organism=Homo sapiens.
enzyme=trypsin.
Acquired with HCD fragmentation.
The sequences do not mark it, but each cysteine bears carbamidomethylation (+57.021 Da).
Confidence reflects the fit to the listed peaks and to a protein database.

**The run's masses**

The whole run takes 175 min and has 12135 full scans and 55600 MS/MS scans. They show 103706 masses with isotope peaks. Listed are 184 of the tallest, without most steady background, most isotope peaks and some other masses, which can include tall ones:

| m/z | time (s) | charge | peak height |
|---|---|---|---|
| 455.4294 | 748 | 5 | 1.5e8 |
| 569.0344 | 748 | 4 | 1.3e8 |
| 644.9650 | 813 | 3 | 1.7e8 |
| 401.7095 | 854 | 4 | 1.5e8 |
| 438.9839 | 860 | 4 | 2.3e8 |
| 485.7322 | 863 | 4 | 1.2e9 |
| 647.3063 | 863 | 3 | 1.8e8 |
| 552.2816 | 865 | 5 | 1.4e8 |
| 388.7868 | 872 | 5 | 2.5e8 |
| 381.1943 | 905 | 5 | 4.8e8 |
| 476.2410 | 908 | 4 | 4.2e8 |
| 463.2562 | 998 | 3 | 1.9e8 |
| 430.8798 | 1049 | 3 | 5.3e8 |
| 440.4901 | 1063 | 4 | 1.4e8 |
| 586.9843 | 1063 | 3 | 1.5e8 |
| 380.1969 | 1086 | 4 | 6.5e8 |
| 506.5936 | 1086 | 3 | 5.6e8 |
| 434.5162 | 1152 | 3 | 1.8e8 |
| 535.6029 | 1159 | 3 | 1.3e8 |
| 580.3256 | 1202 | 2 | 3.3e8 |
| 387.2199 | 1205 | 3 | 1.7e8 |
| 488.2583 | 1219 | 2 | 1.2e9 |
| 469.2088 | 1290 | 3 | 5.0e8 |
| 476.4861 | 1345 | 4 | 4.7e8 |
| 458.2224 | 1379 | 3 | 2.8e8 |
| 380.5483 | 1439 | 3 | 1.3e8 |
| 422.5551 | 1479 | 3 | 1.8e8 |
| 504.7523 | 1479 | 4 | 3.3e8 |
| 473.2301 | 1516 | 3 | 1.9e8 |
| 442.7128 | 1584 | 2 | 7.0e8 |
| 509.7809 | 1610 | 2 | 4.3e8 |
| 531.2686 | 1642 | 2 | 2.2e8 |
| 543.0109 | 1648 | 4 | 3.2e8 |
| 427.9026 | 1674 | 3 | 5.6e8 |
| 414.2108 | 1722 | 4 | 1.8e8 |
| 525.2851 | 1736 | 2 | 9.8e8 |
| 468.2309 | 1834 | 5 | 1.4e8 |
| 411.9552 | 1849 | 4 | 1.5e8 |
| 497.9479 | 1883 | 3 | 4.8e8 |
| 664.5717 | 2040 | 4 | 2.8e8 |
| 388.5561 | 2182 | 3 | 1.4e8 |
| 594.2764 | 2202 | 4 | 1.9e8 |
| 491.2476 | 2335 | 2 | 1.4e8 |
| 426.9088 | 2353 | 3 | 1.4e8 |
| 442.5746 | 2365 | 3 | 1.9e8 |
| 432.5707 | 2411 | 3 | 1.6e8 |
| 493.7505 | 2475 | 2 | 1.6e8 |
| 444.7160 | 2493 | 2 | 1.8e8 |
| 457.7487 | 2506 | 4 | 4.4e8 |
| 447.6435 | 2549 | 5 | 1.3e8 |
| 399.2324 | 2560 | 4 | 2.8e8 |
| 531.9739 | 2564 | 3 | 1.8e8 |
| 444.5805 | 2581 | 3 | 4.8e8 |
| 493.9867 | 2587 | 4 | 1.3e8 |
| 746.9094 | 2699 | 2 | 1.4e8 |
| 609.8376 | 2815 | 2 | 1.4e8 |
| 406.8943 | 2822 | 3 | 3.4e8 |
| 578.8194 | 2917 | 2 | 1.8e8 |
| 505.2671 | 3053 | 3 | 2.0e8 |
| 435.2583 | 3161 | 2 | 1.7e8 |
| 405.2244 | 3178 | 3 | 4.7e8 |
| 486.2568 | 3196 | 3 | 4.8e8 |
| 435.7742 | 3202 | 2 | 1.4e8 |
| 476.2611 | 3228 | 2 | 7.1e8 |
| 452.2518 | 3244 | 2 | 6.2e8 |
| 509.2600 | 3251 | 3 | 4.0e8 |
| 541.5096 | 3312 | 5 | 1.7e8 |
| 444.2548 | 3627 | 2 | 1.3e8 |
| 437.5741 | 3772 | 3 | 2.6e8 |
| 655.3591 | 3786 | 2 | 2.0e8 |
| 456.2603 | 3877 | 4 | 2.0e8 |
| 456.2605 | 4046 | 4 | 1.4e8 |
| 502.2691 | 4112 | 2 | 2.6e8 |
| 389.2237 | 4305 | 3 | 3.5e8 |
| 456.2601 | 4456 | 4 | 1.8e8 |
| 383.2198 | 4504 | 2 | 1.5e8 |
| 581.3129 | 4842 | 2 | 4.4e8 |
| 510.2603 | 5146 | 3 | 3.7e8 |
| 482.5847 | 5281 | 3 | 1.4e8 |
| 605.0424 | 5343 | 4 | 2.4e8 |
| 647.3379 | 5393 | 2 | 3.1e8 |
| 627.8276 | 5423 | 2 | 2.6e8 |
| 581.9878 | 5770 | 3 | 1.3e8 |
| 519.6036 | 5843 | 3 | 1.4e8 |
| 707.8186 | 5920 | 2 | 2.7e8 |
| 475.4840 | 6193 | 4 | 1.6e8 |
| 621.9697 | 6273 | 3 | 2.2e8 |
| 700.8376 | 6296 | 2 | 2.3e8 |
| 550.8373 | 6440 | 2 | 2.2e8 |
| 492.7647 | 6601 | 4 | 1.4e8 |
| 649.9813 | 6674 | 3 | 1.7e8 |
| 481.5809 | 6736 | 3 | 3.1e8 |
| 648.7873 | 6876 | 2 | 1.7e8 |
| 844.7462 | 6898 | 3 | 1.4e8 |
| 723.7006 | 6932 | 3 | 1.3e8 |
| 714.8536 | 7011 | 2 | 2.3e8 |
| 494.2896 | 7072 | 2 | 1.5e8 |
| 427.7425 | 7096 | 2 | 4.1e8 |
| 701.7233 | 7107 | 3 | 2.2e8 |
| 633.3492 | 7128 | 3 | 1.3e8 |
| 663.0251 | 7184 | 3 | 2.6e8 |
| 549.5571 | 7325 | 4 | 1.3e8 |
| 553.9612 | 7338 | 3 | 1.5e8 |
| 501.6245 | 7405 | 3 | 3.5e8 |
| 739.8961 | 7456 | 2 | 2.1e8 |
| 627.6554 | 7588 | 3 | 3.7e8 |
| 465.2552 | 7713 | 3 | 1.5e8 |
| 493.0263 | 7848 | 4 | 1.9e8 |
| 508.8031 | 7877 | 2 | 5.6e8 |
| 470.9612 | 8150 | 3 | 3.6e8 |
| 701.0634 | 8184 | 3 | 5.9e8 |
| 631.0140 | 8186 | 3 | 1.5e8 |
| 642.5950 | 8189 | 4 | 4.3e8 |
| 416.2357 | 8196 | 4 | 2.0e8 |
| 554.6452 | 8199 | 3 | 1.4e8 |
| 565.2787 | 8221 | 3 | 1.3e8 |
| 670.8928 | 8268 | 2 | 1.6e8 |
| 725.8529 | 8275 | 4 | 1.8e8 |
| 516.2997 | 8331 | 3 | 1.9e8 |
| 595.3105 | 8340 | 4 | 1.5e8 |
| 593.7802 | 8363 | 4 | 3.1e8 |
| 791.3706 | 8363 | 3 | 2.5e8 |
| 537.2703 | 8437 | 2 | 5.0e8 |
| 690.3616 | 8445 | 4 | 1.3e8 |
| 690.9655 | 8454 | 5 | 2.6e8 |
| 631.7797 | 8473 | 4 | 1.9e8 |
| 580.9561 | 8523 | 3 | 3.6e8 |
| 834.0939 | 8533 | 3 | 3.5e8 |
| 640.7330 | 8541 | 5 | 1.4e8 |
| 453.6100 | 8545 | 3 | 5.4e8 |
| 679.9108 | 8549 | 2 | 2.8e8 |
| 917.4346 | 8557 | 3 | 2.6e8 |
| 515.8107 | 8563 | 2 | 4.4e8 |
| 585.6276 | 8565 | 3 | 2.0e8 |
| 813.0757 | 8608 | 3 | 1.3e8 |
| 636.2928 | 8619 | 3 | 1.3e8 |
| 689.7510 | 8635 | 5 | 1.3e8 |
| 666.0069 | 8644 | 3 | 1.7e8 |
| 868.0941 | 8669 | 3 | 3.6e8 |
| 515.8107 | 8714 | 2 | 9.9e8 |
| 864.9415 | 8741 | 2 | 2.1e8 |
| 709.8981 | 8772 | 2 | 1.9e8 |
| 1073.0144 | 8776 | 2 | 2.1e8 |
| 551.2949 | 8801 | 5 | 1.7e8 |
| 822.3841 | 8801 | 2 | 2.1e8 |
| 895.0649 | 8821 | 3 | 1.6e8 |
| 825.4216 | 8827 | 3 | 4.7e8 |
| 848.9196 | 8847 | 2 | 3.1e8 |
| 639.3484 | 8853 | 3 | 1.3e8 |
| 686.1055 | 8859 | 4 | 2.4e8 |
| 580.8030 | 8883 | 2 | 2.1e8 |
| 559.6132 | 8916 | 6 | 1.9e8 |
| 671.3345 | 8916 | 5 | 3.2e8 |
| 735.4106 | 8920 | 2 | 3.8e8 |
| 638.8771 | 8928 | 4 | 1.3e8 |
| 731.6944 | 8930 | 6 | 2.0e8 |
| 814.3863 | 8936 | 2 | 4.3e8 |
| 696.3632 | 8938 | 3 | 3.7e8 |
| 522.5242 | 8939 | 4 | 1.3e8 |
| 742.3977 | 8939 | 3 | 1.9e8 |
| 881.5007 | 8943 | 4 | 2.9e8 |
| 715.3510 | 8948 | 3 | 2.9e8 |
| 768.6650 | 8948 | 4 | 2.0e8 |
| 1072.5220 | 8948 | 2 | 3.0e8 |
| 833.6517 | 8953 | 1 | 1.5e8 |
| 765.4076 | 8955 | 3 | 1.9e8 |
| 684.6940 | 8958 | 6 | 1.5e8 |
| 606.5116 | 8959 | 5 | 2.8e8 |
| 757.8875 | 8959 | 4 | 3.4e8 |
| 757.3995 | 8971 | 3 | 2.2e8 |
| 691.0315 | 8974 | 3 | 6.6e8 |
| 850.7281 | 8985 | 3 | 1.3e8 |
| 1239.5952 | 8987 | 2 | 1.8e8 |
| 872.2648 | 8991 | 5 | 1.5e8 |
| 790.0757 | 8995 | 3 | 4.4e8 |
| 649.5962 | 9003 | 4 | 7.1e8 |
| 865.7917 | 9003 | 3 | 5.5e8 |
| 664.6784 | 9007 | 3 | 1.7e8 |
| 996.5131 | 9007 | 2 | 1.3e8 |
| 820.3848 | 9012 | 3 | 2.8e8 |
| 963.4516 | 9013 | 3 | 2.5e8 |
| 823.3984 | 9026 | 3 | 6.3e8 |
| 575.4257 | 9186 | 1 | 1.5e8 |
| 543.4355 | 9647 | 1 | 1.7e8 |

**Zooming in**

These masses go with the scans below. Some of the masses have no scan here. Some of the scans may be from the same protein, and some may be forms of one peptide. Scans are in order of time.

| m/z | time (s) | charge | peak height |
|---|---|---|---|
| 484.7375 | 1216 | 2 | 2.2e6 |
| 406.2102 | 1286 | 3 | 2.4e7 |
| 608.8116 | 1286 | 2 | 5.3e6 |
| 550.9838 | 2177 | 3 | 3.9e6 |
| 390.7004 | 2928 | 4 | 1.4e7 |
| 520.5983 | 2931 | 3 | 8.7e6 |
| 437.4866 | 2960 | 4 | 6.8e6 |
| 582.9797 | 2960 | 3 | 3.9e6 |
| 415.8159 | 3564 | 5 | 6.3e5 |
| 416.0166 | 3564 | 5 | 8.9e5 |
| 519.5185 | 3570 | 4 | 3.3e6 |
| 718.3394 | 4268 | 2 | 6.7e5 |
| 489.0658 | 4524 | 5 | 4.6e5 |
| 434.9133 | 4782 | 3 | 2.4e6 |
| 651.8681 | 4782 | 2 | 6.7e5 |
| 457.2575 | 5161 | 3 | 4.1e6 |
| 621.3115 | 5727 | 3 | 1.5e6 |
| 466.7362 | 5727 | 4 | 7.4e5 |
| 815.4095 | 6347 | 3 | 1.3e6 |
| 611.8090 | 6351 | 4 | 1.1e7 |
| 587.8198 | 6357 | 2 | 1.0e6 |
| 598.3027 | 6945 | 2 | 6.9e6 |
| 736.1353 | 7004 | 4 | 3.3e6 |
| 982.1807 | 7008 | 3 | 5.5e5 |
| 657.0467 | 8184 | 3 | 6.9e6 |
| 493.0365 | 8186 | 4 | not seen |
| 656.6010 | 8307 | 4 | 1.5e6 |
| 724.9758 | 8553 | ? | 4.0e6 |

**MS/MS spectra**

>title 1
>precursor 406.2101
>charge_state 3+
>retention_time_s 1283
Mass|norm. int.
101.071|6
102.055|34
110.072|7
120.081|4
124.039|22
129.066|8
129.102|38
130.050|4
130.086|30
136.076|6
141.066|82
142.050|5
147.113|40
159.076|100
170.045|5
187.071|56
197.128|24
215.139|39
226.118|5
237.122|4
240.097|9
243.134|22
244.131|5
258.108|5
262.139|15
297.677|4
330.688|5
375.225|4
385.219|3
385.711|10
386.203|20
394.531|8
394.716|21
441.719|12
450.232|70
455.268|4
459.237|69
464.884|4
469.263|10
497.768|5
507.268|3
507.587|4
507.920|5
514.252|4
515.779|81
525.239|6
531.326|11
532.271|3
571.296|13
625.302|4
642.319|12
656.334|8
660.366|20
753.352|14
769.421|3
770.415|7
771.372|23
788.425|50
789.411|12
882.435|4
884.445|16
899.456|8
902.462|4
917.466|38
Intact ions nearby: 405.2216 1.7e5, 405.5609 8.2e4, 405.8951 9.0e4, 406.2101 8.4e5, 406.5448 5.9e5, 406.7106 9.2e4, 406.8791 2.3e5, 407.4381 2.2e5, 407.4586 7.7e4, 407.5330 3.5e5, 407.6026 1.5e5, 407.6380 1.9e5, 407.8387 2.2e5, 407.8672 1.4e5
Match: GEIEQERLDK
P(correct): 50%
Other contenders: GEIEQERIDK (prob. 50%)
Source protein: Plasma membrane calcium-transporting ATPase 1 (ATP2B1, P20020) (or a close relative)
Annotated peaks, taking the likeliest candidate: 101.071 imm Q | 102.055 imm E | 129.102 y1-H2O+ | 130.086 y1-NH3+ | 147.113 y1+ | 159.076 a2+ | 187.071 b2+ | 215.139 EI-CO internal | 240.097 EQ-H2O internal | 243.134 EI internal | 244.131 y2-H2O+ | 258.108 EQ internal | 262.139 y2+ | 330.688 y5++ | 375.225 y3+ | 385.219 RLD internal | 385.711 y6-H2O++ | 386.203 y6-NH3++ | 394.716 y6++ | 450.232 y7-H2O++ | 459.237 y7++ | 507.268 y8-NH3++ | 515.779 y8++ | 531.326 y4+ | 571.296 y9-H2O++ | 660.366 y5+ | 770.415 y6-H2O+ | 788.425 y6+ | 899.456 y7-H2O+ | 917.466 y7+

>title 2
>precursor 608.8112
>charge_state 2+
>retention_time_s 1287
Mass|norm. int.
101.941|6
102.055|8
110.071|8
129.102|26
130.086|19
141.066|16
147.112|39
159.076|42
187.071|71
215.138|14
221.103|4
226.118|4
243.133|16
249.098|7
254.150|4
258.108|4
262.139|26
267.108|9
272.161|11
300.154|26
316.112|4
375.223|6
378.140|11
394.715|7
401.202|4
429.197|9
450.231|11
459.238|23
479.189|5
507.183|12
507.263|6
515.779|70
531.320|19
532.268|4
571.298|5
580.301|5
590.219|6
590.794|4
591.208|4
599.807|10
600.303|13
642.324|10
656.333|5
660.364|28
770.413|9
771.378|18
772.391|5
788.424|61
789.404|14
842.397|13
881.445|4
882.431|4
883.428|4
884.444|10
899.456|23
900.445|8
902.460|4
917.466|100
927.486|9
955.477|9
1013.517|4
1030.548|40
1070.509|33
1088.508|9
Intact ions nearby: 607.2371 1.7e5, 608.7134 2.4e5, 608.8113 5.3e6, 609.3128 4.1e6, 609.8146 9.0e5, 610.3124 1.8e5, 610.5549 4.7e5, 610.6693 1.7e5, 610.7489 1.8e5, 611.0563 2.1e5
Match: GEIEQERLDK
P(correct): 50%
Other contenders: GEIEQERIDK (prob. 50%)
Source protein: Plasma membrane calcium-transporting ATPase 1 (ATP2B1, P20020) (or a close relative)
Annotated peaks, taking the likeliest candidate: 102.055 imm E | 129.102 y1-H2O+ | 130.086 y1-NH3+ | 147.112 y1+ | 159.076 a2+ | 187.071 b2+ | 215.138 EI-CO internal | 243.133 EI internal | 258.108 EQ internal | 262.139 y2+ | 272.161 a3+ | 300.154 b3+ | 375.223 y3+ | 394.715 y6++ | 401.202 a4+ | 429.197 b4+ | 450.231 y7-H2O++ | 459.238 y7++ | 507.263 y8-NH3++ | 515.779 y8++ | 531.320 y4+ | 571.298 y9-H2O++ | 580.301 y9++ | 599.807 parent-H2O++ | 600.303 parent-H2O++ 13C | 660.364 y5+ | 770.413 y6-H2O+ | 788.424 y6+ | 842.397 b7+ | 899.456 y7-H2O+ | 900.445 y7-NH3+ | 917.466 y7+ | 927.486 a8+ | 955.477 b8+ | 1013.517 y8-NH3+ | 1030.548 y8+ | 1070.509 b9+

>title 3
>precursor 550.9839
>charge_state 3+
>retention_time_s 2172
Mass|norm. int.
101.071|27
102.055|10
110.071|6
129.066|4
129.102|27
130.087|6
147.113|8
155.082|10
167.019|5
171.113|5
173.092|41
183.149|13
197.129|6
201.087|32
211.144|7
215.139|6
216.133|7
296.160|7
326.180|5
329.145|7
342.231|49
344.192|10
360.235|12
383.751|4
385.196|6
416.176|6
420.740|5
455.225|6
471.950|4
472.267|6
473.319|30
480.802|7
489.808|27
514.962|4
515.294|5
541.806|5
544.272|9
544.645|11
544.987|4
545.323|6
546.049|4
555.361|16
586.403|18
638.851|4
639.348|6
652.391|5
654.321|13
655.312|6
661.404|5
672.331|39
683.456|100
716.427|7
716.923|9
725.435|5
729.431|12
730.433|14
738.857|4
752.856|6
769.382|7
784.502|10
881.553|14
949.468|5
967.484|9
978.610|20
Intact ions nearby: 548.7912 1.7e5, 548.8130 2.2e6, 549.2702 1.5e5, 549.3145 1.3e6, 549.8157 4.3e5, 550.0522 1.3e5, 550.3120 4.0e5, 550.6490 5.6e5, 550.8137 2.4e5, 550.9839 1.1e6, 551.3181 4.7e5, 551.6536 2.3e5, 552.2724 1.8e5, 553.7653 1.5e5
Match: AEQSKQPPTPLLGRK selected as M+1
P(correct): 99%
Other contenders: n/a
Source protein: Spectrin beta chain, non-erythrocytic 4 (SPTBN4, Q9H254)
Annotated peaks: 101.071 imm Q | 102.055 imm E | 129.102 y1-H2O+ | 130.087 y1-NH3+ | 147.113 y1+ | 171.113 LG internal | 173.092 a2+ | 183.149 PL-CO internal | 201.087 b2+ | 211.144 PL internal | 216.133 SK internal | 296.160 PPT internal | 326.180 QSK-H2O internal | 329.145 b3+ | 342.231 y6++ | 344.192 QSK internal | 360.235 y3+ | 383.751 y7-H2O++ | 385.196 b7++ | 416.176 b4+ | 473.319 y4+ | 480.802 y9-H2O++ | 489.808 y9++ | 544.272 b5+ | 544.645 parent-H2O+++ | 545.323 y10-NH3++ | 586.403 y5+ | 652.391 y12-H2O++ | 654.321 b6-H2O+ | 661.404 y12++ | 672.331 b6+ | 683.456 y6+ | 716.427 y13-H2O++ | 716.923 y13-NH3++ | 725.435 y13++ | 769.382 b7+ | 784.502 y7+ | 881.553 y8+ | 949.468 b9-H2O+ | 967.484 b9+ | 978.610 y9+

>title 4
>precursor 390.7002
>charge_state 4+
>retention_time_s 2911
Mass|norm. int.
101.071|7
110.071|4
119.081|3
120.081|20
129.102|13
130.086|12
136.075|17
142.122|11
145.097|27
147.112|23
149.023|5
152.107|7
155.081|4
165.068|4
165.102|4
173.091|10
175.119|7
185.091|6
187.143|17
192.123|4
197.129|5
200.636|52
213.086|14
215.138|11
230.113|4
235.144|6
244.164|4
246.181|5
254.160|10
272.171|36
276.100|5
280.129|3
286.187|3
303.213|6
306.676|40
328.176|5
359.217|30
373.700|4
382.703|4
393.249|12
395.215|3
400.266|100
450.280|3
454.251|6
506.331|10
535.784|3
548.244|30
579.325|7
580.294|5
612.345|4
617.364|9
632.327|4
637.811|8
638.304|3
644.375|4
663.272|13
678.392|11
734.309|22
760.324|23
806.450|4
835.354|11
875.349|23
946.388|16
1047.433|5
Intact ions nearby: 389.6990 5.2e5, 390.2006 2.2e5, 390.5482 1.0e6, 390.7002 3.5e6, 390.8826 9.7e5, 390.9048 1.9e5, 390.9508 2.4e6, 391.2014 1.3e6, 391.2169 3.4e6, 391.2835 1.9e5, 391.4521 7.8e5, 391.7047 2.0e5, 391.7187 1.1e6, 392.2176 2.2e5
Match: LTADFREDPDPRK
P(correct): 99%
Other contenders: n/a
Source protein: Aspartate aminotransferase, cytoplasmic (GOT1, P17174)
Annotated peaks: 120.081 imm F | 129.102 y1-H2O+ | 130.086 y1-NH3+ | 147.112 y1+ | 187.143 a2+ | 192.123 y3-NH3++ | 197.129 b2-H2O+ | 200.636 y3++ | 215.138 b2+ | 286.187 y2-NH3+ | 303.213 y2+ | 306.676 y5++ | 400.266 y3+ | 548.244 DFRE internal | 580.294 y9++ | 612.345 y5+ | 637.811 y10++

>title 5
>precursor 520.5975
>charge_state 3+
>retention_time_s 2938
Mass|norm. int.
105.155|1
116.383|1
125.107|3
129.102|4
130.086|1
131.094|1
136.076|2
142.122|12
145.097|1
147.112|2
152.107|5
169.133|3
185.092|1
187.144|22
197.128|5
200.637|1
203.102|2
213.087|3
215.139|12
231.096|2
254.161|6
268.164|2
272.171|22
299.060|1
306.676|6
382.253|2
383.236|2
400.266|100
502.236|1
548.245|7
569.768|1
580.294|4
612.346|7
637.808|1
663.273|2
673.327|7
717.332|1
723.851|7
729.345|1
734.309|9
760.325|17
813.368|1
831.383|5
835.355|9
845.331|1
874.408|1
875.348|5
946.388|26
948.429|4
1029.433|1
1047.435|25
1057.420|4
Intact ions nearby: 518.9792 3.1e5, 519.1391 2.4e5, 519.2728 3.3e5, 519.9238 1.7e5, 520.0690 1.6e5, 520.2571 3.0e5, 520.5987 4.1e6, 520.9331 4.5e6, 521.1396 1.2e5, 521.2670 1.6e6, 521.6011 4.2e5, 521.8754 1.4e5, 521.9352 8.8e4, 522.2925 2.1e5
Same neutral mass as scan 4, in a different charge state and at about the same time. Shared peaks include that scan's b2+, y1+, y3+, y3++, y5+, y5++, y9++ and y10++.
Match: LTADFREDPDPRK
P(correct): 99%
Other contenders: n/a
Source protein: Aspartate aminotransferase, cytoplasmic (GOT1, P17174)
Annotated peaks: 129.102 y1-H2O+ | 130.086 y1-NH3+ | 147.112 y1+ | 185.092 DP-CO internal | 187.144 a2+ | 197.128 b2-H2O+ | 200.637 y3++ | 213.087 DP internal | 215.139 b2+ | 254.161 PR internal | 268.164 b3-H2O+ | 306.676 y5++ | 382.253 y3-H2O+ | 383.236 y3-NH3+ | 400.266 y3+ | 548.245 DFRE internal | 580.294 y9++ | 612.346 y5+ | 637.808 y10++ | 673.327 y11++ | 723.851 y12++

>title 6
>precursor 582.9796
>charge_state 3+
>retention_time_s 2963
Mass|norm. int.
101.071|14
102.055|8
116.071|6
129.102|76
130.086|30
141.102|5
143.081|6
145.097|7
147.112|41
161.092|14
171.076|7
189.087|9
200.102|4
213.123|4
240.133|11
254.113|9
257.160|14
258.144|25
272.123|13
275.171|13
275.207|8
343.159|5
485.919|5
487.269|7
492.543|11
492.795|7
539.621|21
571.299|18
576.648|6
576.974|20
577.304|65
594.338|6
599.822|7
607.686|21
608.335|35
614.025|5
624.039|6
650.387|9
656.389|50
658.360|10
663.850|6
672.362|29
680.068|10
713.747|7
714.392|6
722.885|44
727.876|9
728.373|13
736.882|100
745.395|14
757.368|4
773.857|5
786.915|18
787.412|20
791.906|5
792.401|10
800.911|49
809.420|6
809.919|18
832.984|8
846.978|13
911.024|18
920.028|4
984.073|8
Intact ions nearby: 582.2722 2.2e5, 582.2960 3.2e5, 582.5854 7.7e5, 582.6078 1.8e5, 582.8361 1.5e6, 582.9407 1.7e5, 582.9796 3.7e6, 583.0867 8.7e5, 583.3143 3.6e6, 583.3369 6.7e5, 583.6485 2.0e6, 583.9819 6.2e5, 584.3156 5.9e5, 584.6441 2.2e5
Match: QFRGLQSRIEQEQK
P(correct): 90%
Other contenders: n/a
Source protein: Plasma membrane calcium-transporting ATPase 1 (ATP2B1, P20020) (or a close relative)
Annotated peaks: 101.071 a1+ | 102.055 imm E | 129.102 y1-H2O+ | 130.086 y1-NH3+ | 147.112 y1+ | 257.160 y2-H2O+ | 258.144 y2-NH3+ | 275.171 y2+ | 487.269 b8++ | 576.974 parent-H2O+++ | 577.304 parent-NH3+++ | 599.822 b10-NH3++ | 608.335 b10++ | 663.850 b11-NH3++ | 672.362 b11++ | 727.876 b12-H2O++ | 728.373 b12-NH3++ | 736.882 b12++ | 757.368 y6-NH3+ | 791.906 b13-H2O++ | 792.401 b13-NH3++ | 800.911 b13++

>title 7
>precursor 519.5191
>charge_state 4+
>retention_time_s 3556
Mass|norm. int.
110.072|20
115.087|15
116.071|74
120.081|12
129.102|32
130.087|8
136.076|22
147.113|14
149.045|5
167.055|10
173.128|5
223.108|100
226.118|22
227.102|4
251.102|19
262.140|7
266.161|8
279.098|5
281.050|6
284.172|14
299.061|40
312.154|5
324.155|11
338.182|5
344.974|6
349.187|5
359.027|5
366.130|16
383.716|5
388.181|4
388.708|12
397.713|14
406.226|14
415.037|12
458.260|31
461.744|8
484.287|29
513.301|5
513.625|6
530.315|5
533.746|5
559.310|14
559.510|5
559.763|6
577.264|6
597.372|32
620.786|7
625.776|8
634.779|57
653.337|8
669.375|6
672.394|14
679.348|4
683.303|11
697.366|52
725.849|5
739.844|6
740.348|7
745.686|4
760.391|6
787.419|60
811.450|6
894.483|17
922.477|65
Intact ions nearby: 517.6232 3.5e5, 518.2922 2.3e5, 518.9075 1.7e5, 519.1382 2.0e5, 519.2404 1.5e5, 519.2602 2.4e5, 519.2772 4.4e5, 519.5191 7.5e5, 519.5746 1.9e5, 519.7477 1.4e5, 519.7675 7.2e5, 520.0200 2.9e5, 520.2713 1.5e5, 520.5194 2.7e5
Match: DSKGPASGSTHGGEPLLSLHK
P(correct): 90%
Other contenders: n/a
Source protein: Spectrin beta chain, non-erythrocytic 4 (SPTBN4, Q9H254)
Annotated peaks: 110.072 imm H | 129.102 y1-H2O+ | 130.087 y1-NH3+ | 147.113 y1+ | 266.161 y2-H2O+ | 284.172 y2+ | 388.181 b4+ | 484.287 y4+ | 597.372 y5+ | 625.776 b14-H2O++ | 634.779 b14++ | 683.303 b15++ | 739.844 b16++ | 740.348 b16++ 13C | 760.391 y15++
Likely co-fragmented peptide: SYDLTPVDK (2+, m/z 519.26): 251.102 b2+ | 262.140 y2+ | 366.130 b3+ | 458.260 y4+ | 559.310 y5+ | 672.394 y6+ | 787.419 y7+

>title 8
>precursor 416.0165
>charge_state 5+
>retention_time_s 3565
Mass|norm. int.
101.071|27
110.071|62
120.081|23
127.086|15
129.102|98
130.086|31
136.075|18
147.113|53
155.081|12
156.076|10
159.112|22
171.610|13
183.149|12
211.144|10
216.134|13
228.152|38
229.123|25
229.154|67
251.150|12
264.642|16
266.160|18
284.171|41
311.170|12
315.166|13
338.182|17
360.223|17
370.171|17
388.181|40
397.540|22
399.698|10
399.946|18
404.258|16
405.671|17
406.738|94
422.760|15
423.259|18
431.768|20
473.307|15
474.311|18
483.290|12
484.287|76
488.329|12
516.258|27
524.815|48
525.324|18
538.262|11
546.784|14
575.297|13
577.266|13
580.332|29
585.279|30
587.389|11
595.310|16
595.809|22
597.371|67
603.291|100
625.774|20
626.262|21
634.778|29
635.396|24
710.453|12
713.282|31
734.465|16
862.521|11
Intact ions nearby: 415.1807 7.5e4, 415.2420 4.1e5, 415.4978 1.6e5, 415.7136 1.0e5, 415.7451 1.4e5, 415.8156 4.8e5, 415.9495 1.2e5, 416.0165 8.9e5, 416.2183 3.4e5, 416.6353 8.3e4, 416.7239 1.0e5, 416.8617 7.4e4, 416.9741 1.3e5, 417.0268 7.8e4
Match: DSKGPASGSTHGGEPLLSLHK selected as M+1
P(correct): 90%
Other contenders: n/a
Source protein: Spectrin beta chain, non-erythrocytic 4 (SPTBN4, Q9H254)
Annotated peaks: 110.071 imm H | 129.102 y1-H2O+ | 130.086 y1-NH3+ | 147.113 y1+ | 266.160 y2-H2O+ | 284.171 y2+ | 338.182 SLH internal | 370.171 b4-H2O+ | 388.181 b4+ | 404.258 y7++ | 484.287 y4+ | 538.262 b6-H2O+ | 597.371 y5+ | 625.774 b14-H2O++ | 626.262 b14-NH3++ | 634.778 b14++ | 710.453 y6+

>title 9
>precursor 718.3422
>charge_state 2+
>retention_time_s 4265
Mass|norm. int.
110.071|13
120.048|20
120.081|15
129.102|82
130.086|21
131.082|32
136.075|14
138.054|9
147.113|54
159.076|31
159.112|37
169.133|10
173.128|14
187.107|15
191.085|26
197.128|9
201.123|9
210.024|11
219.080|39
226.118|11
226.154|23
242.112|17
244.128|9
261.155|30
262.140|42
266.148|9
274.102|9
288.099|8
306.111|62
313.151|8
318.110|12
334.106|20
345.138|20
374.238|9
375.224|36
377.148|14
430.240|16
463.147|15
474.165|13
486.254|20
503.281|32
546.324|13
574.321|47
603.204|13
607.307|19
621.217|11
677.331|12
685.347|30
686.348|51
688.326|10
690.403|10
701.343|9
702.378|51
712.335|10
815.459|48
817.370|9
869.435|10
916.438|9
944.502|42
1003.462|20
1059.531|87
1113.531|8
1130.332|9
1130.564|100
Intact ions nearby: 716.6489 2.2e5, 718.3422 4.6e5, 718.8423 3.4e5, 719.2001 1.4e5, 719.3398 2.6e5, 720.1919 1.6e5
Match: SAM(ox)ADEIQAQLDK
P(correct): 99%
Other contenders: n/a
Source protein: Spectrin beta chain, non-erythrocytic 4 (SPTBN4, Q9H254)
Annotated peaks: 129.102 y1-H2O+ | 130.086 y1-NH3+ | 131.082 a2+ | 147.113 y1+ | 159.076 b2+ | 191.085 AM(ox)-CO internal | 219.080 AM(ox) internal | 242.112 b3-CH4SO+ | 244.128 y2-H2O+ | 262.140 y2+ | 288.099 b3-H2O+ | 306.111 b3+ | 313.151 b4-CH4SO+ | 334.106 M(ox)AD internal | 375.224 y3+ | 377.148 b4+ | 463.147 M(ox)ADE internal | 474.165 b5-H2O+ | 486.254 y4-NH3+ | 503.281 y4+ | 574.321 y5+ | 603.204 b6-H2O+ | 621.217 b6+ | 685.347 y6-NH3+ | 702.378 y6+ | 815.459 y7+ | 944.502 y8+ | 1059.531 y9+ | 1113.531 y10-NH3+ | 1130.564 y10+

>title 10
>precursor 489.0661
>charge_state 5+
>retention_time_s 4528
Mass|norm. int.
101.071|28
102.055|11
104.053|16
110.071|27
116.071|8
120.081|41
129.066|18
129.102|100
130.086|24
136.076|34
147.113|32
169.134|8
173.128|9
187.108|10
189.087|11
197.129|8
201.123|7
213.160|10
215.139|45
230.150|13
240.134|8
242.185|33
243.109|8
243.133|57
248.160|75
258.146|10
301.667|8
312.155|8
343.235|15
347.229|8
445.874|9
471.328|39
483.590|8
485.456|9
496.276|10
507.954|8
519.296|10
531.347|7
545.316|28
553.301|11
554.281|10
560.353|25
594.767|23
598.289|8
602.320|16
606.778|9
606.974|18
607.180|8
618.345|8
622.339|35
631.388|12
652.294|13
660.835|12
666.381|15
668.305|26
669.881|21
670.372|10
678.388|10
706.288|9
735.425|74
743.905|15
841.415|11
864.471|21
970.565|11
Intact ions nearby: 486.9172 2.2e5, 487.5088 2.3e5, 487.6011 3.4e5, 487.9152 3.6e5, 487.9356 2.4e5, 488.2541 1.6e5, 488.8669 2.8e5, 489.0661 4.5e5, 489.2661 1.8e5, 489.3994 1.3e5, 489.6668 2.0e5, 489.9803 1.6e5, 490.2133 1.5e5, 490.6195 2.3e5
Match: IEREGQQLMQEKPELAASVRK selected as M+1
P(correct): 90%
Other contenders: n/a
Source protein: Spectrin beta chain, non-erythrocytic 4 (SPTBN4, Q9H254)
Annotated peaks: 101.071 imm Q | 102.055 imm E | 104.053 imm M | 129.102 y1-H2O+ | 130.086 y1-NH3+ | 147.113 y1+ | 215.139 a2+ | 240.134 ASV-H2O internal | 243.133 b2+ | 258.146 ASV internal | 485.456 parent-NH3^5 | 496.276 y13+++ | 560.353 y5+ | 631.388 y6+ | 678.388 y12++ | 743.905 y13++ | 841.415 b7+ | 864.471 y15++ | 970.565 y9+

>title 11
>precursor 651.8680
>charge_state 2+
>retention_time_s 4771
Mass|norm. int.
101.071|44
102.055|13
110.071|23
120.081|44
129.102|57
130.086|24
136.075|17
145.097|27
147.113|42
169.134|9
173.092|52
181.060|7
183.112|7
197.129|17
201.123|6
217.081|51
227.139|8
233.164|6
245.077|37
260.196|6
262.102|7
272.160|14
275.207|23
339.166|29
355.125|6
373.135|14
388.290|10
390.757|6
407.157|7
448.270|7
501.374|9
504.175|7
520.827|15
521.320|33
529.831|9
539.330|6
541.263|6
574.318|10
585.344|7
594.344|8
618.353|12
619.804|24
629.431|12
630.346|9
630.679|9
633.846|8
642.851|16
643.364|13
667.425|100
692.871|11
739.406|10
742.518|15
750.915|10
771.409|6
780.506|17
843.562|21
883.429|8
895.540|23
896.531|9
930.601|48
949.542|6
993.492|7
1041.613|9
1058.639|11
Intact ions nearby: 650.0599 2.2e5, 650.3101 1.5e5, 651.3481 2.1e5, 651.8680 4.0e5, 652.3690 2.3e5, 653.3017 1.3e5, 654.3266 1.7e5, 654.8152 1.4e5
Match: DEQSTLQLLKK
P(correct): 99%
Other contenders: n/a
Source protein: Spectrin beta chain, non-erythrocytic 4 (SPTBN4, Q9H254)
Annotated peaks: 101.071 imm Q | 102.055 imm E | 129.102 y1-H2O+ | 130.086 y1-NH3+ | 147.113 y1+ | 217.081 a2+ | 245.077 b2+ | 275.207 y2+ | 355.125 b3-H2O+ | 373.135 b3+ | 388.290 y3+ | 501.374 y4+ | 520.827 y9-H2O++ | 521.320 y9-NH3++ | 529.831 y9++ | 585.344 y10-H2O++ | 629.431 y5+ | 742.518 y6+ | 843.562 y7+ | 930.601 y8+

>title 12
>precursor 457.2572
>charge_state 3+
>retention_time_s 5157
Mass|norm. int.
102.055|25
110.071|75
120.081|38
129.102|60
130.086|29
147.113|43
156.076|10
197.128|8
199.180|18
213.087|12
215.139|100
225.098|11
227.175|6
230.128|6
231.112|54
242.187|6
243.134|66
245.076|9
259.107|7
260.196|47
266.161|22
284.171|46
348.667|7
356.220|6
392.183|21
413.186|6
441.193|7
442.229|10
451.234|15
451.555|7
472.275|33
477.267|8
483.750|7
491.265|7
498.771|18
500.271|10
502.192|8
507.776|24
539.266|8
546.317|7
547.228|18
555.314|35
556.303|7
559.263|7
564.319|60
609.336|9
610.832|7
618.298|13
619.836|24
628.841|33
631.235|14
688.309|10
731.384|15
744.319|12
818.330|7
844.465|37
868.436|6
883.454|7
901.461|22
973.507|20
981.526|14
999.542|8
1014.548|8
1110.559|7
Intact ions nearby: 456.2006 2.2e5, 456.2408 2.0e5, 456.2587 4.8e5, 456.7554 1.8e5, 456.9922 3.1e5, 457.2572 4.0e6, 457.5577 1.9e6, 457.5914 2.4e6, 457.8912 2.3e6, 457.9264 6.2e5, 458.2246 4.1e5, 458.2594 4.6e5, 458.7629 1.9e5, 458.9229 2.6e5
Match: LELLAQRFDHK
P(correct): 99%
Other contenders: n/a
Source protein: Spectrin beta chain, non-erythrocytic 4 (SPTBN4, Q9H254)
Annotated peaks: 102.055 imm E | 110.071 imm H | 120.081 imm F | 129.102 y1-H2O+ | 130.086 y1-NH3+ | 147.113 y1+ | 199.180 LL-CO internal | 215.139 a2+ | 227.175 LL internal | 243.134 b2+ | 266.161 y2-H2O+ | 284.171 y2+ | 356.220 b3+ | 442.229 y7-H2O++ | 451.234 y7++ | 498.771 y8-H2O++ | 507.776 y8++ | 555.314 y9-H2O++ | 564.319 y9++ | 619.836 y10-H2O++ | 628.841 y10++ | 883.454 y7-H2O+ | 901.461 y7+ | 1014.548 y8+

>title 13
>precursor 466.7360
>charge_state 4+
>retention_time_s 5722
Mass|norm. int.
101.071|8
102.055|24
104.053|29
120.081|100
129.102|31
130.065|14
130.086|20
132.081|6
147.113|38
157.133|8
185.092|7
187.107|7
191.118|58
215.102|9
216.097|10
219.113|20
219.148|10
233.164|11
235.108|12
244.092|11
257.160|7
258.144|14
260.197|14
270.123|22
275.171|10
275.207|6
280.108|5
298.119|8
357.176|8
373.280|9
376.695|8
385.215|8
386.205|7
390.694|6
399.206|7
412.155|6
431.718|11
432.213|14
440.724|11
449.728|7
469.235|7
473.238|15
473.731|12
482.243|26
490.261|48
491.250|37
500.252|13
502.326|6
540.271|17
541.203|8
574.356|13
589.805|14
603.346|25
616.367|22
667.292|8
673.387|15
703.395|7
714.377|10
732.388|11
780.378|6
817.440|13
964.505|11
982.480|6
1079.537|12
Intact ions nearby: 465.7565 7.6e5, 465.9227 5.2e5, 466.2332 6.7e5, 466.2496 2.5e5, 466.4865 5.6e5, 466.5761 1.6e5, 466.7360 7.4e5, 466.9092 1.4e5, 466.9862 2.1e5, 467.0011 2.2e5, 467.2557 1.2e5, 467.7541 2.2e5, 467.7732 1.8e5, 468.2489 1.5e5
Match: QHRDFLTTMELSQQK selected as M+2
P(correct): 99%
Other contenders: n/a
Source protein: Spectrin beta chain, non-erythrocytic 4 (SPTBN4, Q9H254)
Annotated peaks: 101.071 a1+ | 102.055 imm E | 104.053 imm M | 120.081 imm F | 129.102 y1-H2O+ | 130.086 y1-NH3+ | 147.113 y1+ | 216.097 SQ internal | 257.160 y2-H2O+ | 258.144 y2-NH3+ | 275.171 y2+ | 385.215 y3-H2O+ | 386.205 y3-NH3+ | 390.694 b6-NH3++ | 399.206 b6++ | 432.213 y7++ | 440.724 b7-H2O++ | 449.728 b7++ | 473.238 y4-NH3+ | 473.731 y8-H2O++ | 490.261 y4+ | 491.250 b8-H2O++ | 500.252 b8++ | 589.805 y10++ | 603.346 y5+ | 667.292 b5-NH3+ | 714.377 y6-H2O+ | 732.388 y6+ | 780.378 b6-NH3+ | 982.480 b8-NH3+

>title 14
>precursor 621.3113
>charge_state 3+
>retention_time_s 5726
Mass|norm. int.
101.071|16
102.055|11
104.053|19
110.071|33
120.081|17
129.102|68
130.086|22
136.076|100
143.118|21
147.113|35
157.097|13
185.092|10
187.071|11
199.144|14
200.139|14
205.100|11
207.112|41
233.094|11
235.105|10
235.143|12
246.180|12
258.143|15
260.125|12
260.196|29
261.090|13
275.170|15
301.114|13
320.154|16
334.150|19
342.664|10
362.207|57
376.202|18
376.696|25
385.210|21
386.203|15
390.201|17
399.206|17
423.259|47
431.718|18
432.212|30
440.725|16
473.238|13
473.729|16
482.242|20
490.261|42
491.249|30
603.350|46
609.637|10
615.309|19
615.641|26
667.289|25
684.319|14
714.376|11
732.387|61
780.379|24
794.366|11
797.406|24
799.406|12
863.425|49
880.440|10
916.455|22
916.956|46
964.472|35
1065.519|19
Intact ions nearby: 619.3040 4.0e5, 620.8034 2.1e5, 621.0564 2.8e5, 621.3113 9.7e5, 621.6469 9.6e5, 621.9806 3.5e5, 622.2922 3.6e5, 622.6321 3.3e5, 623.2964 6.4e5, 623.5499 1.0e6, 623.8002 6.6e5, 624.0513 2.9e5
Match: QHRDFLTTMELSQQK
P(correct): 99%
Other contenders: n/a
Source protein: Spectrin beta chain, non-erythrocytic 4 (SPTBN4, Q9H254)
Annotated peaks: 101.071 a1+ | 102.055 imm E | 104.053 imm M | 110.071 imm H | 120.081 imm F | 129.102 y1-H2O+ | 130.086 y1-NH3+ | 147.113 y1+ | 205.100 TM-CO internal | 233.094 TM internal | 258.143 y2-NH3+ | 260.125 b4-H2O++ | 261.090 ME internal | 275.170 y2+ | 334.150 b5-NH3++ | 342.664 b5++ | 362.207 FLT internal | 386.203 y3-NH3+ | 390.201 b6-H2O++ | 399.206 b6++ | 432.212 y7++ | 440.725 b7-H2O++ | 473.238 y4-NH3+ | 473.729 y8-H2O++ | 490.261 y4+ | 491.249 b8-H2O++ | 603.350 y5+ | 615.309 parent-H2O+++ | 615.641 parent-NH3+++ | 667.289 b5-NH3+ | 684.319 b5+ | 714.376 y6-H2O+ | 732.387 y6+ | 780.379 b6-NH3+ | 797.406 b6+ | 863.425 y7+ | 880.440 b7-H2O+ | 964.472 y8+ | 1065.519 y9+

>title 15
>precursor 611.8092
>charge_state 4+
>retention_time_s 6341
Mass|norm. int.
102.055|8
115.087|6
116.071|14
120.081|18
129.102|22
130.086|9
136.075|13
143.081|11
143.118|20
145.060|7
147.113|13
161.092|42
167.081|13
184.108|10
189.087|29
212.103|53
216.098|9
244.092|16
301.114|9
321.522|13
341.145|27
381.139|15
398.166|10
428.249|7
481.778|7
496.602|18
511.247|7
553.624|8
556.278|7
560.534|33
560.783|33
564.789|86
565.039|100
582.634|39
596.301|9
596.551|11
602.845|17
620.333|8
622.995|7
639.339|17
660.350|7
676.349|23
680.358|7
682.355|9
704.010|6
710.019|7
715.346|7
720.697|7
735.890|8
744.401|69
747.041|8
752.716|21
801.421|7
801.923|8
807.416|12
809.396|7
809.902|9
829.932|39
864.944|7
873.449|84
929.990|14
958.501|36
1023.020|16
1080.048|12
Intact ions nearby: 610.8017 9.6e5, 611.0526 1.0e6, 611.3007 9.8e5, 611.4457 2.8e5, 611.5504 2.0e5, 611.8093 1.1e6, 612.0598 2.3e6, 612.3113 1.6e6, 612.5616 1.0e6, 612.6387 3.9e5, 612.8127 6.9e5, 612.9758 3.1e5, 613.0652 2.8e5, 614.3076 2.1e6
Match: TSPNEGLSGNPADLERREAVFGK
P(correct): 99%
Other contenders: n/a
Source protein: Plasma membrane calcium-transporting ATPase 1 (ATP2B1, P20020)
Annotated peaks: 102.055 imm E | 120.081 imm F | 129.102 y1-H2O+ | 130.086 y1-NH3+ | 145.060 SG internal | 147.113 y1+ | 161.092 a2+ | 184.108 PN-CO internal | 189.087 b2+ | 212.103 PN internal | 216.098 NE-CO internal | 244.092 NE internal | 301.114 NEG internal | 321.522 y8+++ | 341.145 PNE internal | 398.166 PNEG internal | 481.778 y8++ | 496.602 y13+++ | 511.247 PNEGL internal | 553.624 y15+++ | 564.789 y21++++ | 565.039 y21++++ 13C | 582.634 y16+++ | 602.845 y10++ | 620.333 y17+++ | 639.339 y18+++ | 660.350 y11++ | 682.355 y19+++ | 735.890 y13-NH3++ | 744.401 y13++ | 752.716 y21+++ | 801.421 y14++ | 801.923 y14++ 13C | 829.932 y15++ | 873.449 y16++ | 929.990 y17++ | 958.501 y18++ | 1023.020 y19++ | 1080.048 y20++

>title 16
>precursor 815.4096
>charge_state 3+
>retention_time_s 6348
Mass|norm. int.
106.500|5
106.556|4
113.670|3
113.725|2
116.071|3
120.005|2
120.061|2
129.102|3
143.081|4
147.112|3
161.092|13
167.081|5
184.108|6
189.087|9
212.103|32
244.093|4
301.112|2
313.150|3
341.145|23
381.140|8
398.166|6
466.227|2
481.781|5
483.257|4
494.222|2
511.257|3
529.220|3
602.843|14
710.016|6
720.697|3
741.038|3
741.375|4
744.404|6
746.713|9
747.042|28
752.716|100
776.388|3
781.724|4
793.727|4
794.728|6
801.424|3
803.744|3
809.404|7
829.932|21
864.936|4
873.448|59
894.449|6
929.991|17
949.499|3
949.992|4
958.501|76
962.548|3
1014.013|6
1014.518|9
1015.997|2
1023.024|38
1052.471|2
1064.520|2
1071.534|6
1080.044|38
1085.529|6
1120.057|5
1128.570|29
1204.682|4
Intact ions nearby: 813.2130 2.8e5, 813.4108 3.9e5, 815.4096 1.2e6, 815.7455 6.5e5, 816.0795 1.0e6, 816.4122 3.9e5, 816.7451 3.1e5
Same neutral mass as scan 15, in a different charge state and at about the same time. The peaks in common include that scan's y14++, y15++, y16++, y17++, y18++, y19++, y20++ and y21+++.
Match: TSPNEGLSGNPADLERREAVFGK
P(correct): 99%
Other contenders: n/a
Source protein: Plasma membrane calcium-transporting ATPase 1 (ATP2B1, P20020)
Annotated peaks: 129.102 y1-H2O+ | 147.112 y1+ | 161.092 a2+ | 184.108 PN-CO internal | 189.087 b2+ | 212.103 PN internal | 244.093 NE internal | 301.112 NEG internal | 341.145 PNE internal | 398.166 PNEG internal | 481.781 y8++ | 529.220 b5+ | 602.843 y10++ | 744.404 y13++ | 752.716 y21+++ | 781.724 y22+++ | 801.424 y14++ | 809.404 parent-H2O+++ | 829.932 y15++ | 864.936 y16-NH3++ | 873.448 y16++ | 929.991 y17++ | 949.499 y18-H2O++ | 949.992 y18-NH3++ | 958.501 y18++ | 962.548 y8+ | 1014.013 y19-H2O++ | 1014.518 y19-NH3++ | 1023.024 y19++ | 1071.534 y20-NH3++ | 1080.044 y20++ | 1120.057 y21-NH3++ | 1128.570 y21++ | 1204.682 y10+

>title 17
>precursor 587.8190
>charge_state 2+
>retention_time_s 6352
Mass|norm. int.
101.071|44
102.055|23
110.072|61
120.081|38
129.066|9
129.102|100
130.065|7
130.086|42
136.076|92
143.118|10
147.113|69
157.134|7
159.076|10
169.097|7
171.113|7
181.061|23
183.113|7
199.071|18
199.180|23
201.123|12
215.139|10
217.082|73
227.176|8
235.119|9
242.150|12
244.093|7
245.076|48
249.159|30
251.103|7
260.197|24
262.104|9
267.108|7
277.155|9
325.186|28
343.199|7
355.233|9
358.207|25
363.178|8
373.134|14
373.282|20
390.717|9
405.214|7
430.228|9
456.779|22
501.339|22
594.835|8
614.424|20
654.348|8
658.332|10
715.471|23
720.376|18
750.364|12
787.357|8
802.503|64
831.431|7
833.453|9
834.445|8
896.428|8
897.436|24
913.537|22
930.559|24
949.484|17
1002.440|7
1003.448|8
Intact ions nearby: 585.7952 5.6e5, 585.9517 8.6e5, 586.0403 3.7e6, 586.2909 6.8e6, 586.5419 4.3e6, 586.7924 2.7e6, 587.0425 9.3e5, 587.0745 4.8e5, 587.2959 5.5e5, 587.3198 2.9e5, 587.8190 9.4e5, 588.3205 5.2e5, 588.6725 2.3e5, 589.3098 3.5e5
Compared with scan 11, the neutral mass is about 128.10 Da lighter. The peaks in common include that scan's b2+, b3+ and y1+. Moved by the same mass: that scan's y3+ to 260.197 (y2+ here), y4+ to 373.282 (y3+ here), y5+ to 501.339 (y4+ here), y6+ to 614.424 (y5+ here), y7+ to 715.471 (y6+ here).
Match: DEQSTLQLLK
P(correct): 99%
Other contenders: n/a
Source protein: Spectrin beta chain, non-erythrocytic 4 (SPTBN4, Q9H254)
Annotated peaks: 101.071 imm Q | 102.055 imm E | 129.102 y1-H2O+ | 130.086 y1-NH3+ | 147.113 y1+ | 217.082 a2+ | 245.076 b2+ | 260.197 y2+ | 325.186 TLQ-H2O internal | 343.199 TLQ internal | 355.233 LQL internal | 373.134 b3+ | 373.282 y3+ | 430.228 QSTL internal | 456.779 y8-H2O++ | 501.339 y4+ | 614.424 y5+ | 715.471 y6+ | 802.503 y7+ | 897.436 b8-H2O+ | 913.537 y8-NH3+ | 930.559 y8+

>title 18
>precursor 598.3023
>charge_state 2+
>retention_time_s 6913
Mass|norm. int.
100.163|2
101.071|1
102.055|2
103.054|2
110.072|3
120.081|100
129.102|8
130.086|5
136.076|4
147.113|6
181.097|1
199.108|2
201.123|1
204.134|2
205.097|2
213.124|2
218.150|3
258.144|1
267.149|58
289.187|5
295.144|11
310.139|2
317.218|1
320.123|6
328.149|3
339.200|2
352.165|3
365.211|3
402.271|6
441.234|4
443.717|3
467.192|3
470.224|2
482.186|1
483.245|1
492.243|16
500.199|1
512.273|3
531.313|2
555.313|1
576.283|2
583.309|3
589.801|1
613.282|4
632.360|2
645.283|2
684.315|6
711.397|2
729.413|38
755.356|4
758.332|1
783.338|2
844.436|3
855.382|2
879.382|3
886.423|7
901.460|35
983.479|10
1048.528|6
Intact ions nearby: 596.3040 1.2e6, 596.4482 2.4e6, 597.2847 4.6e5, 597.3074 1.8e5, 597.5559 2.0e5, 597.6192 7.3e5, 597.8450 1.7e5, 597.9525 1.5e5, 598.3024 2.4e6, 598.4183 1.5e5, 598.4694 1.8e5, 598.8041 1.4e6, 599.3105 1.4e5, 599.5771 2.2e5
Match: FFGDPTELAAK
P(correct): 99%
Other contenders: n/a
Source protein: Spectrin beta chain, non-erythrocytic 4 (SPTBN4, Q9H254)
Annotated peaks: 102.055 imm E | 120.081 imm F | 129.102 y1-H2O+ | 130.086 y1-NH3+ | 147.113 y1+ | 181.097 PT-H2O internal | 199.108 PT internal | 201.123 y2-NH3+ | 205.097 FG internal | 218.150 y2+ | 267.149 a2+ | 289.187 y3+ | 295.144 b2+ | 310.139 PTE-H2O internal | 320.123 FGD internal | 328.149 PTE internal | 352.165 b3+ | 365.211 y7++ | 402.271 y4+ | 441.234 PTEL internal | 467.192 b4+ | 512.273 PTELA internal | 531.313 y5+ | 583.309 PTELAA internal | 632.360 y6+ | 711.397 y7-H2O+ | 729.413 y7+ | 844.436 y8+ | 901.460 y9+ | 1048.528 y10+

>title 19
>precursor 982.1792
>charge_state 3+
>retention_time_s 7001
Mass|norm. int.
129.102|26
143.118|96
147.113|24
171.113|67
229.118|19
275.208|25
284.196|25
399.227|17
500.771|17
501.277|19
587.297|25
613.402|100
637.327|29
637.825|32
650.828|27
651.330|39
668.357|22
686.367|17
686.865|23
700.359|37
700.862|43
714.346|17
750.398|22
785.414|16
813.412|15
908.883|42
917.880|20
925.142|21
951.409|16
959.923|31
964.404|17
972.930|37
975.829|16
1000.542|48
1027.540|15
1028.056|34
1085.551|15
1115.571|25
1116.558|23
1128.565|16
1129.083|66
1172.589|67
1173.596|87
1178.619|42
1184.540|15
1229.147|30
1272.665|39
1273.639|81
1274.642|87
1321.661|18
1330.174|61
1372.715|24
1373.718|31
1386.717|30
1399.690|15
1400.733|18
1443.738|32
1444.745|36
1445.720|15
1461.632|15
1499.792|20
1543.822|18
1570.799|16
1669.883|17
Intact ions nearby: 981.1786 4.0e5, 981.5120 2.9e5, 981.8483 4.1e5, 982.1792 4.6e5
Match: GIIDSTVSDQ(deam)RQVVAVTGDGTNDGPALKK selected as M+2
P(correct): 45%
Other contenders: GIIDSTVSDQRQ(deam)VVAVTGDGTNDGPALKK selected as M+2 (prob. 45%)
Source protein: Plasma membrane calcium-transporting ATPase 1 (ATP2B1, P20020)
Annotated peaks, taking the likeliest candidate: 129.102 y1-H2O+ | 143.118 a2+ | 147.113 y1+ | 171.113 b2+ | 229.118 ID internal | 275.208 y2+ | 284.196 b3+ | 399.227 b4+ | 500.771 y10++ | 501.277 y10++ 13C | 587.297 b6+ | 613.402 y6+ | 637.327 y13++ | 637.825 y13++ 13C | 651.330 b12++ | 668.357 b7-H2O+ | 686.367 b7+ | 686.865 y14++ | 700.862 b13++ | 750.398 b14++ | 975.829 parent-NH3+++ | 1000.542 y10+ | 1028.056 y20++ | 1085.551 y21++ | 1115.571 y11+ | 1129.083 y22++ | 1172.589 y12+ | 1173.596 b11+ | 1178.619 y23++ | 1229.147 y24++ | 1272.665 y25++ | 1273.639 y13+ | 1274.642 y13+ 13C | 1321.661 y26-NH3++ | 1330.174 y26++ | 1372.715 y14+ | 1373.718 y14+ 13C | 1386.717 y27++ | 1400.733 b13+ | 1443.738 y15+ | 1444.745 y15+ 13C | 1499.792 b14+ | 1570.799 b15+ | 1669.883 b16+

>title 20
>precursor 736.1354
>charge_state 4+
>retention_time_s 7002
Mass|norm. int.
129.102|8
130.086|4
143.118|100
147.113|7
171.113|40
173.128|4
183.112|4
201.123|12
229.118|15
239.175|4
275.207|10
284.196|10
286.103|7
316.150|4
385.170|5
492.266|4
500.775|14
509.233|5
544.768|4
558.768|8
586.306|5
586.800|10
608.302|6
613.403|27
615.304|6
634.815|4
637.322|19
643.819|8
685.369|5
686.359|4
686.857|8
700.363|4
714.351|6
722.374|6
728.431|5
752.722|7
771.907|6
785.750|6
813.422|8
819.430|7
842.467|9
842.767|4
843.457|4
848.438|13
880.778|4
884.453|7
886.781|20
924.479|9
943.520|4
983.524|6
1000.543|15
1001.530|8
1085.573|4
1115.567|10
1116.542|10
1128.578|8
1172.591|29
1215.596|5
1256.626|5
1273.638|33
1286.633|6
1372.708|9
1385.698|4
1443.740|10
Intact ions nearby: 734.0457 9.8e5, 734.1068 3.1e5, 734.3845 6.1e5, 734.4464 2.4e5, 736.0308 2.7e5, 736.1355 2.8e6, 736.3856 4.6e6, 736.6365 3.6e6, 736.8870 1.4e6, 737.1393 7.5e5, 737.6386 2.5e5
Match: GIIDSTVSDQRQVVAVTGDGTNDGPALKK
P(correct): 99%
Other contenders: n/a
Source protein: Plasma membrane calcium-transporting ATPase 1 (ATP2B1, P20020)
Annotated peaks: 129.102 y1-H2O+ | 130.086 y1-NH3+ | 143.118 a2+ | 147.113 y1+ | 171.113 b2+ | 173.128 TV-CO internal | 183.112 TV-H2O internal | 201.123 TV internal | 229.118 ID internal | 275.207 y2+ | 284.196 b3+ | 316.150 IDS internal | 492.266 y10-NH3++ | 500.775 y10++ | 586.800 b11++ | 613.403 y6+ | 637.322 y13++ | 685.369 y20+++ | 686.857 y14++ | 700.363 b13++ | 722.374 y15++ | 728.431 y7+ | 752.722 y22+++ | 771.907 y16++ | 785.750 y23+++ | 819.430 y24+++ | 842.467 y8+ | 848.438 y25+++ | 886.781 y26+++ | 924.479 y27+++ | 943.520 y9+ | 983.524 y10-NH3+ | 1000.543 y10+ | 1115.567 y11+ | 1128.578 y22++ | 1172.591 b11+ | 1273.638 y13+ | 1372.708 y14+ | 1443.740 y15+

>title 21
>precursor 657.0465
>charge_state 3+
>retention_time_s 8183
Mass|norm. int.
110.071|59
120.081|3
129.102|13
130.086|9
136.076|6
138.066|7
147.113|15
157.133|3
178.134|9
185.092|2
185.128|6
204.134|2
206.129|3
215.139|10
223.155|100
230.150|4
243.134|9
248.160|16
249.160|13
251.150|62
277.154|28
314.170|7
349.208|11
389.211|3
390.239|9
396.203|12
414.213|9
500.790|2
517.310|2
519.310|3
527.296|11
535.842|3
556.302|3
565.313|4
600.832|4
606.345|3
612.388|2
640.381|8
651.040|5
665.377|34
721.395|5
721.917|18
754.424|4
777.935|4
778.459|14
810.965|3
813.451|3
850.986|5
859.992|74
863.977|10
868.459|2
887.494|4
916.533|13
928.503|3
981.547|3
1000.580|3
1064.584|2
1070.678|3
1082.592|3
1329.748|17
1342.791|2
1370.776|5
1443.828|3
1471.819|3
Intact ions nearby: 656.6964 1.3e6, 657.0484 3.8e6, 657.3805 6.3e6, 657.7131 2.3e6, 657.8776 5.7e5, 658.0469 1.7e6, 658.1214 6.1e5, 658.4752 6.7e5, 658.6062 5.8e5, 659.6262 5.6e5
Match: HIYLLPSGRINVSGLTTK
P(correct): 99%
Other contenders: n/a
Source protein: Aspartate aminotransferase, cytoplasmic (GOT1, P17174)
Annotated peaks: 110.071 imm H | 129.102 y1-H2O+ | 130.086 y1-NH3+ | 136.076 imm Y | 147.113 y1+ | 185.092 PS internal | 215.139 LT internal | 223.155 a2+ | 230.150 y2-H2O+ | 248.160 y2+ | 249.160 IY-CO internal | 251.150 b2+ | 277.154 IY internal | 349.208 y3+ | 390.239 IYL internal | 396.203 b3-H2O+ | 414.213 b3+ | 519.310 y5+ | 527.296 b4+ | 606.345 y6+ | 612.388 a5+ | 640.381 b5+ | 651.040 parent-H2O+++ | 665.377 y13++ | 721.917 y14++ | 754.424 b14++ | 778.459 y15++ | 810.965 b15++ | 850.986 y16-H2O++ | 859.992 y16++ | 916.533 y17++ | 1329.748 y13+

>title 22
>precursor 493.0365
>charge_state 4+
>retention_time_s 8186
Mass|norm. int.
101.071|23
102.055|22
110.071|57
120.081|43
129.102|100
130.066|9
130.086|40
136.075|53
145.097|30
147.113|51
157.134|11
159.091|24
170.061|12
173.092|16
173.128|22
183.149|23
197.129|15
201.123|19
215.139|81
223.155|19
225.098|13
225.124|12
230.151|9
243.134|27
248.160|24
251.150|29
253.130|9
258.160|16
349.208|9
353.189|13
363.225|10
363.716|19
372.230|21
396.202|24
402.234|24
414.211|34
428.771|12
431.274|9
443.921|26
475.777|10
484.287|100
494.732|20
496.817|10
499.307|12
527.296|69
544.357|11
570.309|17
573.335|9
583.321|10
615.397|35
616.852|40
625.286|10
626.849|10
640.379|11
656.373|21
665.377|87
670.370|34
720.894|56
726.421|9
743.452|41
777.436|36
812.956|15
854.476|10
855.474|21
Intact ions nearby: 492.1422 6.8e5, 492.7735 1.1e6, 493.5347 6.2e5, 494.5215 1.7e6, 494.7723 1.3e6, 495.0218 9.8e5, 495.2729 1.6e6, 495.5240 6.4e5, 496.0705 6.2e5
Same neutral mass as scan 21, in a different charge state and at about the same time. The peaks in common include that scan's b2+, b3+, b4+, b5+, y1+, y2+, y3+ and y13++.
Match: HIYLLPSGRINVSGLTTK
P(correct): 99%
Other contenders: n/a
Source protein: Aspartate aminotransferase, cytoplasmic (GOT1, P17174)
Annotated peaks: 110.071 imm H | 129.102 y1-H2O+ | 130.086 y1-NH3+ | 136.075 imm Y | 147.113 y1+ | 223.155 a2+ | 230.151 y2-H2O+ | 248.160 y2+ | 251.150 b2+ | 349.208 y3+ | 396.202 b3-H2O+ | 414.211 b3+ | 443.921 y13+++ | 527.296 b4+ | 573.335 y11++ | 616.852 y12++ | 640.379 b5+ | 656.373 y13-H2O++ | 665.377 y13++

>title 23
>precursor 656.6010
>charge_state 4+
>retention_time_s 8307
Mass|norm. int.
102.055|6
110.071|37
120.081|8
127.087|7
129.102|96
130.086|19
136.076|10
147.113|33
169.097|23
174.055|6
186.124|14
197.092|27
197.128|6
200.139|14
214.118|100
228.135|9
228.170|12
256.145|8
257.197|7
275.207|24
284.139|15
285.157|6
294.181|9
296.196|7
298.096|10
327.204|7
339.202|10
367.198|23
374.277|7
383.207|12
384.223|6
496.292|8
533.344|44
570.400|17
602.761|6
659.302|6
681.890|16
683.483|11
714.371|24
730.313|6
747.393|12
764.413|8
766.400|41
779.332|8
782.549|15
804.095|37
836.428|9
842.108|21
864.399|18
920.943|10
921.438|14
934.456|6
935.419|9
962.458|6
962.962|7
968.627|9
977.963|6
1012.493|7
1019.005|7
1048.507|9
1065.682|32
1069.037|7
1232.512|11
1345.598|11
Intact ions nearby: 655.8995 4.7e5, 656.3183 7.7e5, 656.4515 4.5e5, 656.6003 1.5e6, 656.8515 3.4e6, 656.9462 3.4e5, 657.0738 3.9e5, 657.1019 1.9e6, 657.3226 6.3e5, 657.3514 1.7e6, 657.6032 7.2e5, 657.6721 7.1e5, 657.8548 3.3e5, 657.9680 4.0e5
Match: VNLGVGAYRTDDCHPWVLPVVKK
P(correct): 99%
Other contenders: n/a
Source protein: Aspartate aminotransferase, cytoplasmic (GOT1, P17174)
Annotated peaks: 110.071 imm H | 129.102 y1-H2O+ | 130.086 y1-NH3+ | 136.076 imm Y | 147.113 y1+ | 186.124 a2+ | 197.092 b2-NH3+ | 197.128 PV internal | 200.139 NL-CO internal | 214.118 b2+ | 228.135 NL internal | 228.170 VK internal | 256.145 PW-CO internal | 257.197 y2-H2O+ | 275.207 y2+ | 284.139 PW internal | 285.157 NLG internal | 296.196 PVV internal | 298.096 CH internal | 327.204 b3+ | 367.198 b4-NH3+ | 374.277 y3+ | 383.207 PWV internal | 384.223 b4+ | 496.292 PWVL internal | 533.344 y9++ | 570.400 y5+ | 681.890 y11++ | 683.483 y6+ | 714.371 y18+++ | 747.393 y19+++ | 766.400 y20+++ | 782.549 y7+ | 804.095 y21+++ | 842.108 y22+++ | 968.627 y8+ | 1065.682 y9+

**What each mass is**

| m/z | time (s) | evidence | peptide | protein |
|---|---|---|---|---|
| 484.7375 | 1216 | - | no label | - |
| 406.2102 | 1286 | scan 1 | GEIEQERLDK (I or L uncertain) | ATP2B1 (or a close relative) |
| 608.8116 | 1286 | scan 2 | GEIEQERLDK (I or L uncertain) | ATP2B1 (or a close relative) |
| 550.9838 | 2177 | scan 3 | AEQSKQPPTPLLGRK selected as M+1 | SPTBN4 |
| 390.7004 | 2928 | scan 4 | LTADFREDPDPRK | GOT1 |
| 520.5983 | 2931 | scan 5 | LTADFREDPDPRK | GOT1 |
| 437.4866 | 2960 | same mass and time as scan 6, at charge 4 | QFRGLQSRIEQEQK | ATP2B1 (or a close relative) |
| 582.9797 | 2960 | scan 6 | QFRGLQSRIEQEQK | ATP2B1 (or a close relative) |
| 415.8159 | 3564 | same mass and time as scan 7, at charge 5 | DSKGPASGSTHGGEPLLSLHK | SPTBN4 |
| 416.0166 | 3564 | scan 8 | DSKGPASGSTHGGEPLLSLHK selected as M+1 | SPTBN4 |
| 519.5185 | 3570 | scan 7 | DSKGPASGSTHGGEPLLSLHK | SPTBN4 |
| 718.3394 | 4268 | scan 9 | SAM(ox)ADEIQAQLDK | SPTBN4 |
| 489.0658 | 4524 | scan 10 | IEREGQQLMQEKPELAASVRK selected as M+1 | SPTBN4 |
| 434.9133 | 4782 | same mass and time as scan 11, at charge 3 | DEQSTLQLLKK | SPTBN4 |
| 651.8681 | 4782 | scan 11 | DEQSTLQLLKK | SPTBN4 |
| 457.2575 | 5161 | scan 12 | LELLAQRFDHK | SPTBN4 |
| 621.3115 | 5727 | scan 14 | QHRDFLTTMELSQQK | SPTBN4 |
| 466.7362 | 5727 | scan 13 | QHRDFLTTMELSQQK selected as M+2 | SPTBN4 |
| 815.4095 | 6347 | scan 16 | TSPNEGLSGNPADLERREAVFGK | ATP2B1 |
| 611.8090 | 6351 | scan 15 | TSPNEGLSGNPADLERREAVFGK | ATP2B1 |
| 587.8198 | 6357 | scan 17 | DEQSTLQLLK | SPTBN4 |
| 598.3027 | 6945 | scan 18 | FFGDPTELAAK | SPTBN4 |
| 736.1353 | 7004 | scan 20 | GIIDSTVSDQRQVVAVTGDGTNDGPALKK | ATP2B1 |
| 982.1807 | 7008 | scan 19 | GIIDSTVSDQ(deam)RQVVAVTGDGTNDGPALKK selected as M+2 (uncertain) | ATP2B1 |
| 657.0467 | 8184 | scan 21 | HIYLLPSGRINVSGLTTK | GOT1 |
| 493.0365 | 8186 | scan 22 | HIYLLPSGRINVSGLTTK | GOT1 |
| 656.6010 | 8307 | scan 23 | VNLGVGAYRTDDCHPWVLPVVKK | GOT1 |
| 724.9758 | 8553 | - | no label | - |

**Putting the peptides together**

- Scans 1, 2, 6, 15, 16, 19 and 20: 4 peptides of Plasma membrane calcium-transporting ATPase 1 (ATP2B1, P20020). These scans cover residues 65-87, 180-193, 748-757 and 779-807 of its 1220 residues. 2 of the peptides could also come from a close relative.
- Scans 3, 7, 8, 9, 10, 11, 12, 13, 14, 17 and 18: 9 peptides of Spectrin beta chain, non-erythrocytic 4 (SPTBN4, Q9H254). These scans cover residues 427-437, 1240-1254, 1363-1383, 1652-1662, 2013-2025, 2118-2143 and 2459-2479 of its 2564 residues.
- Scans 4, 5, 21, 22 and 23: 3 peptides of Aspartate aminotransferase, cytoplasmic (GOT1, P17174). These scans cover residues 21-56 and 379-396 of its 413 residues.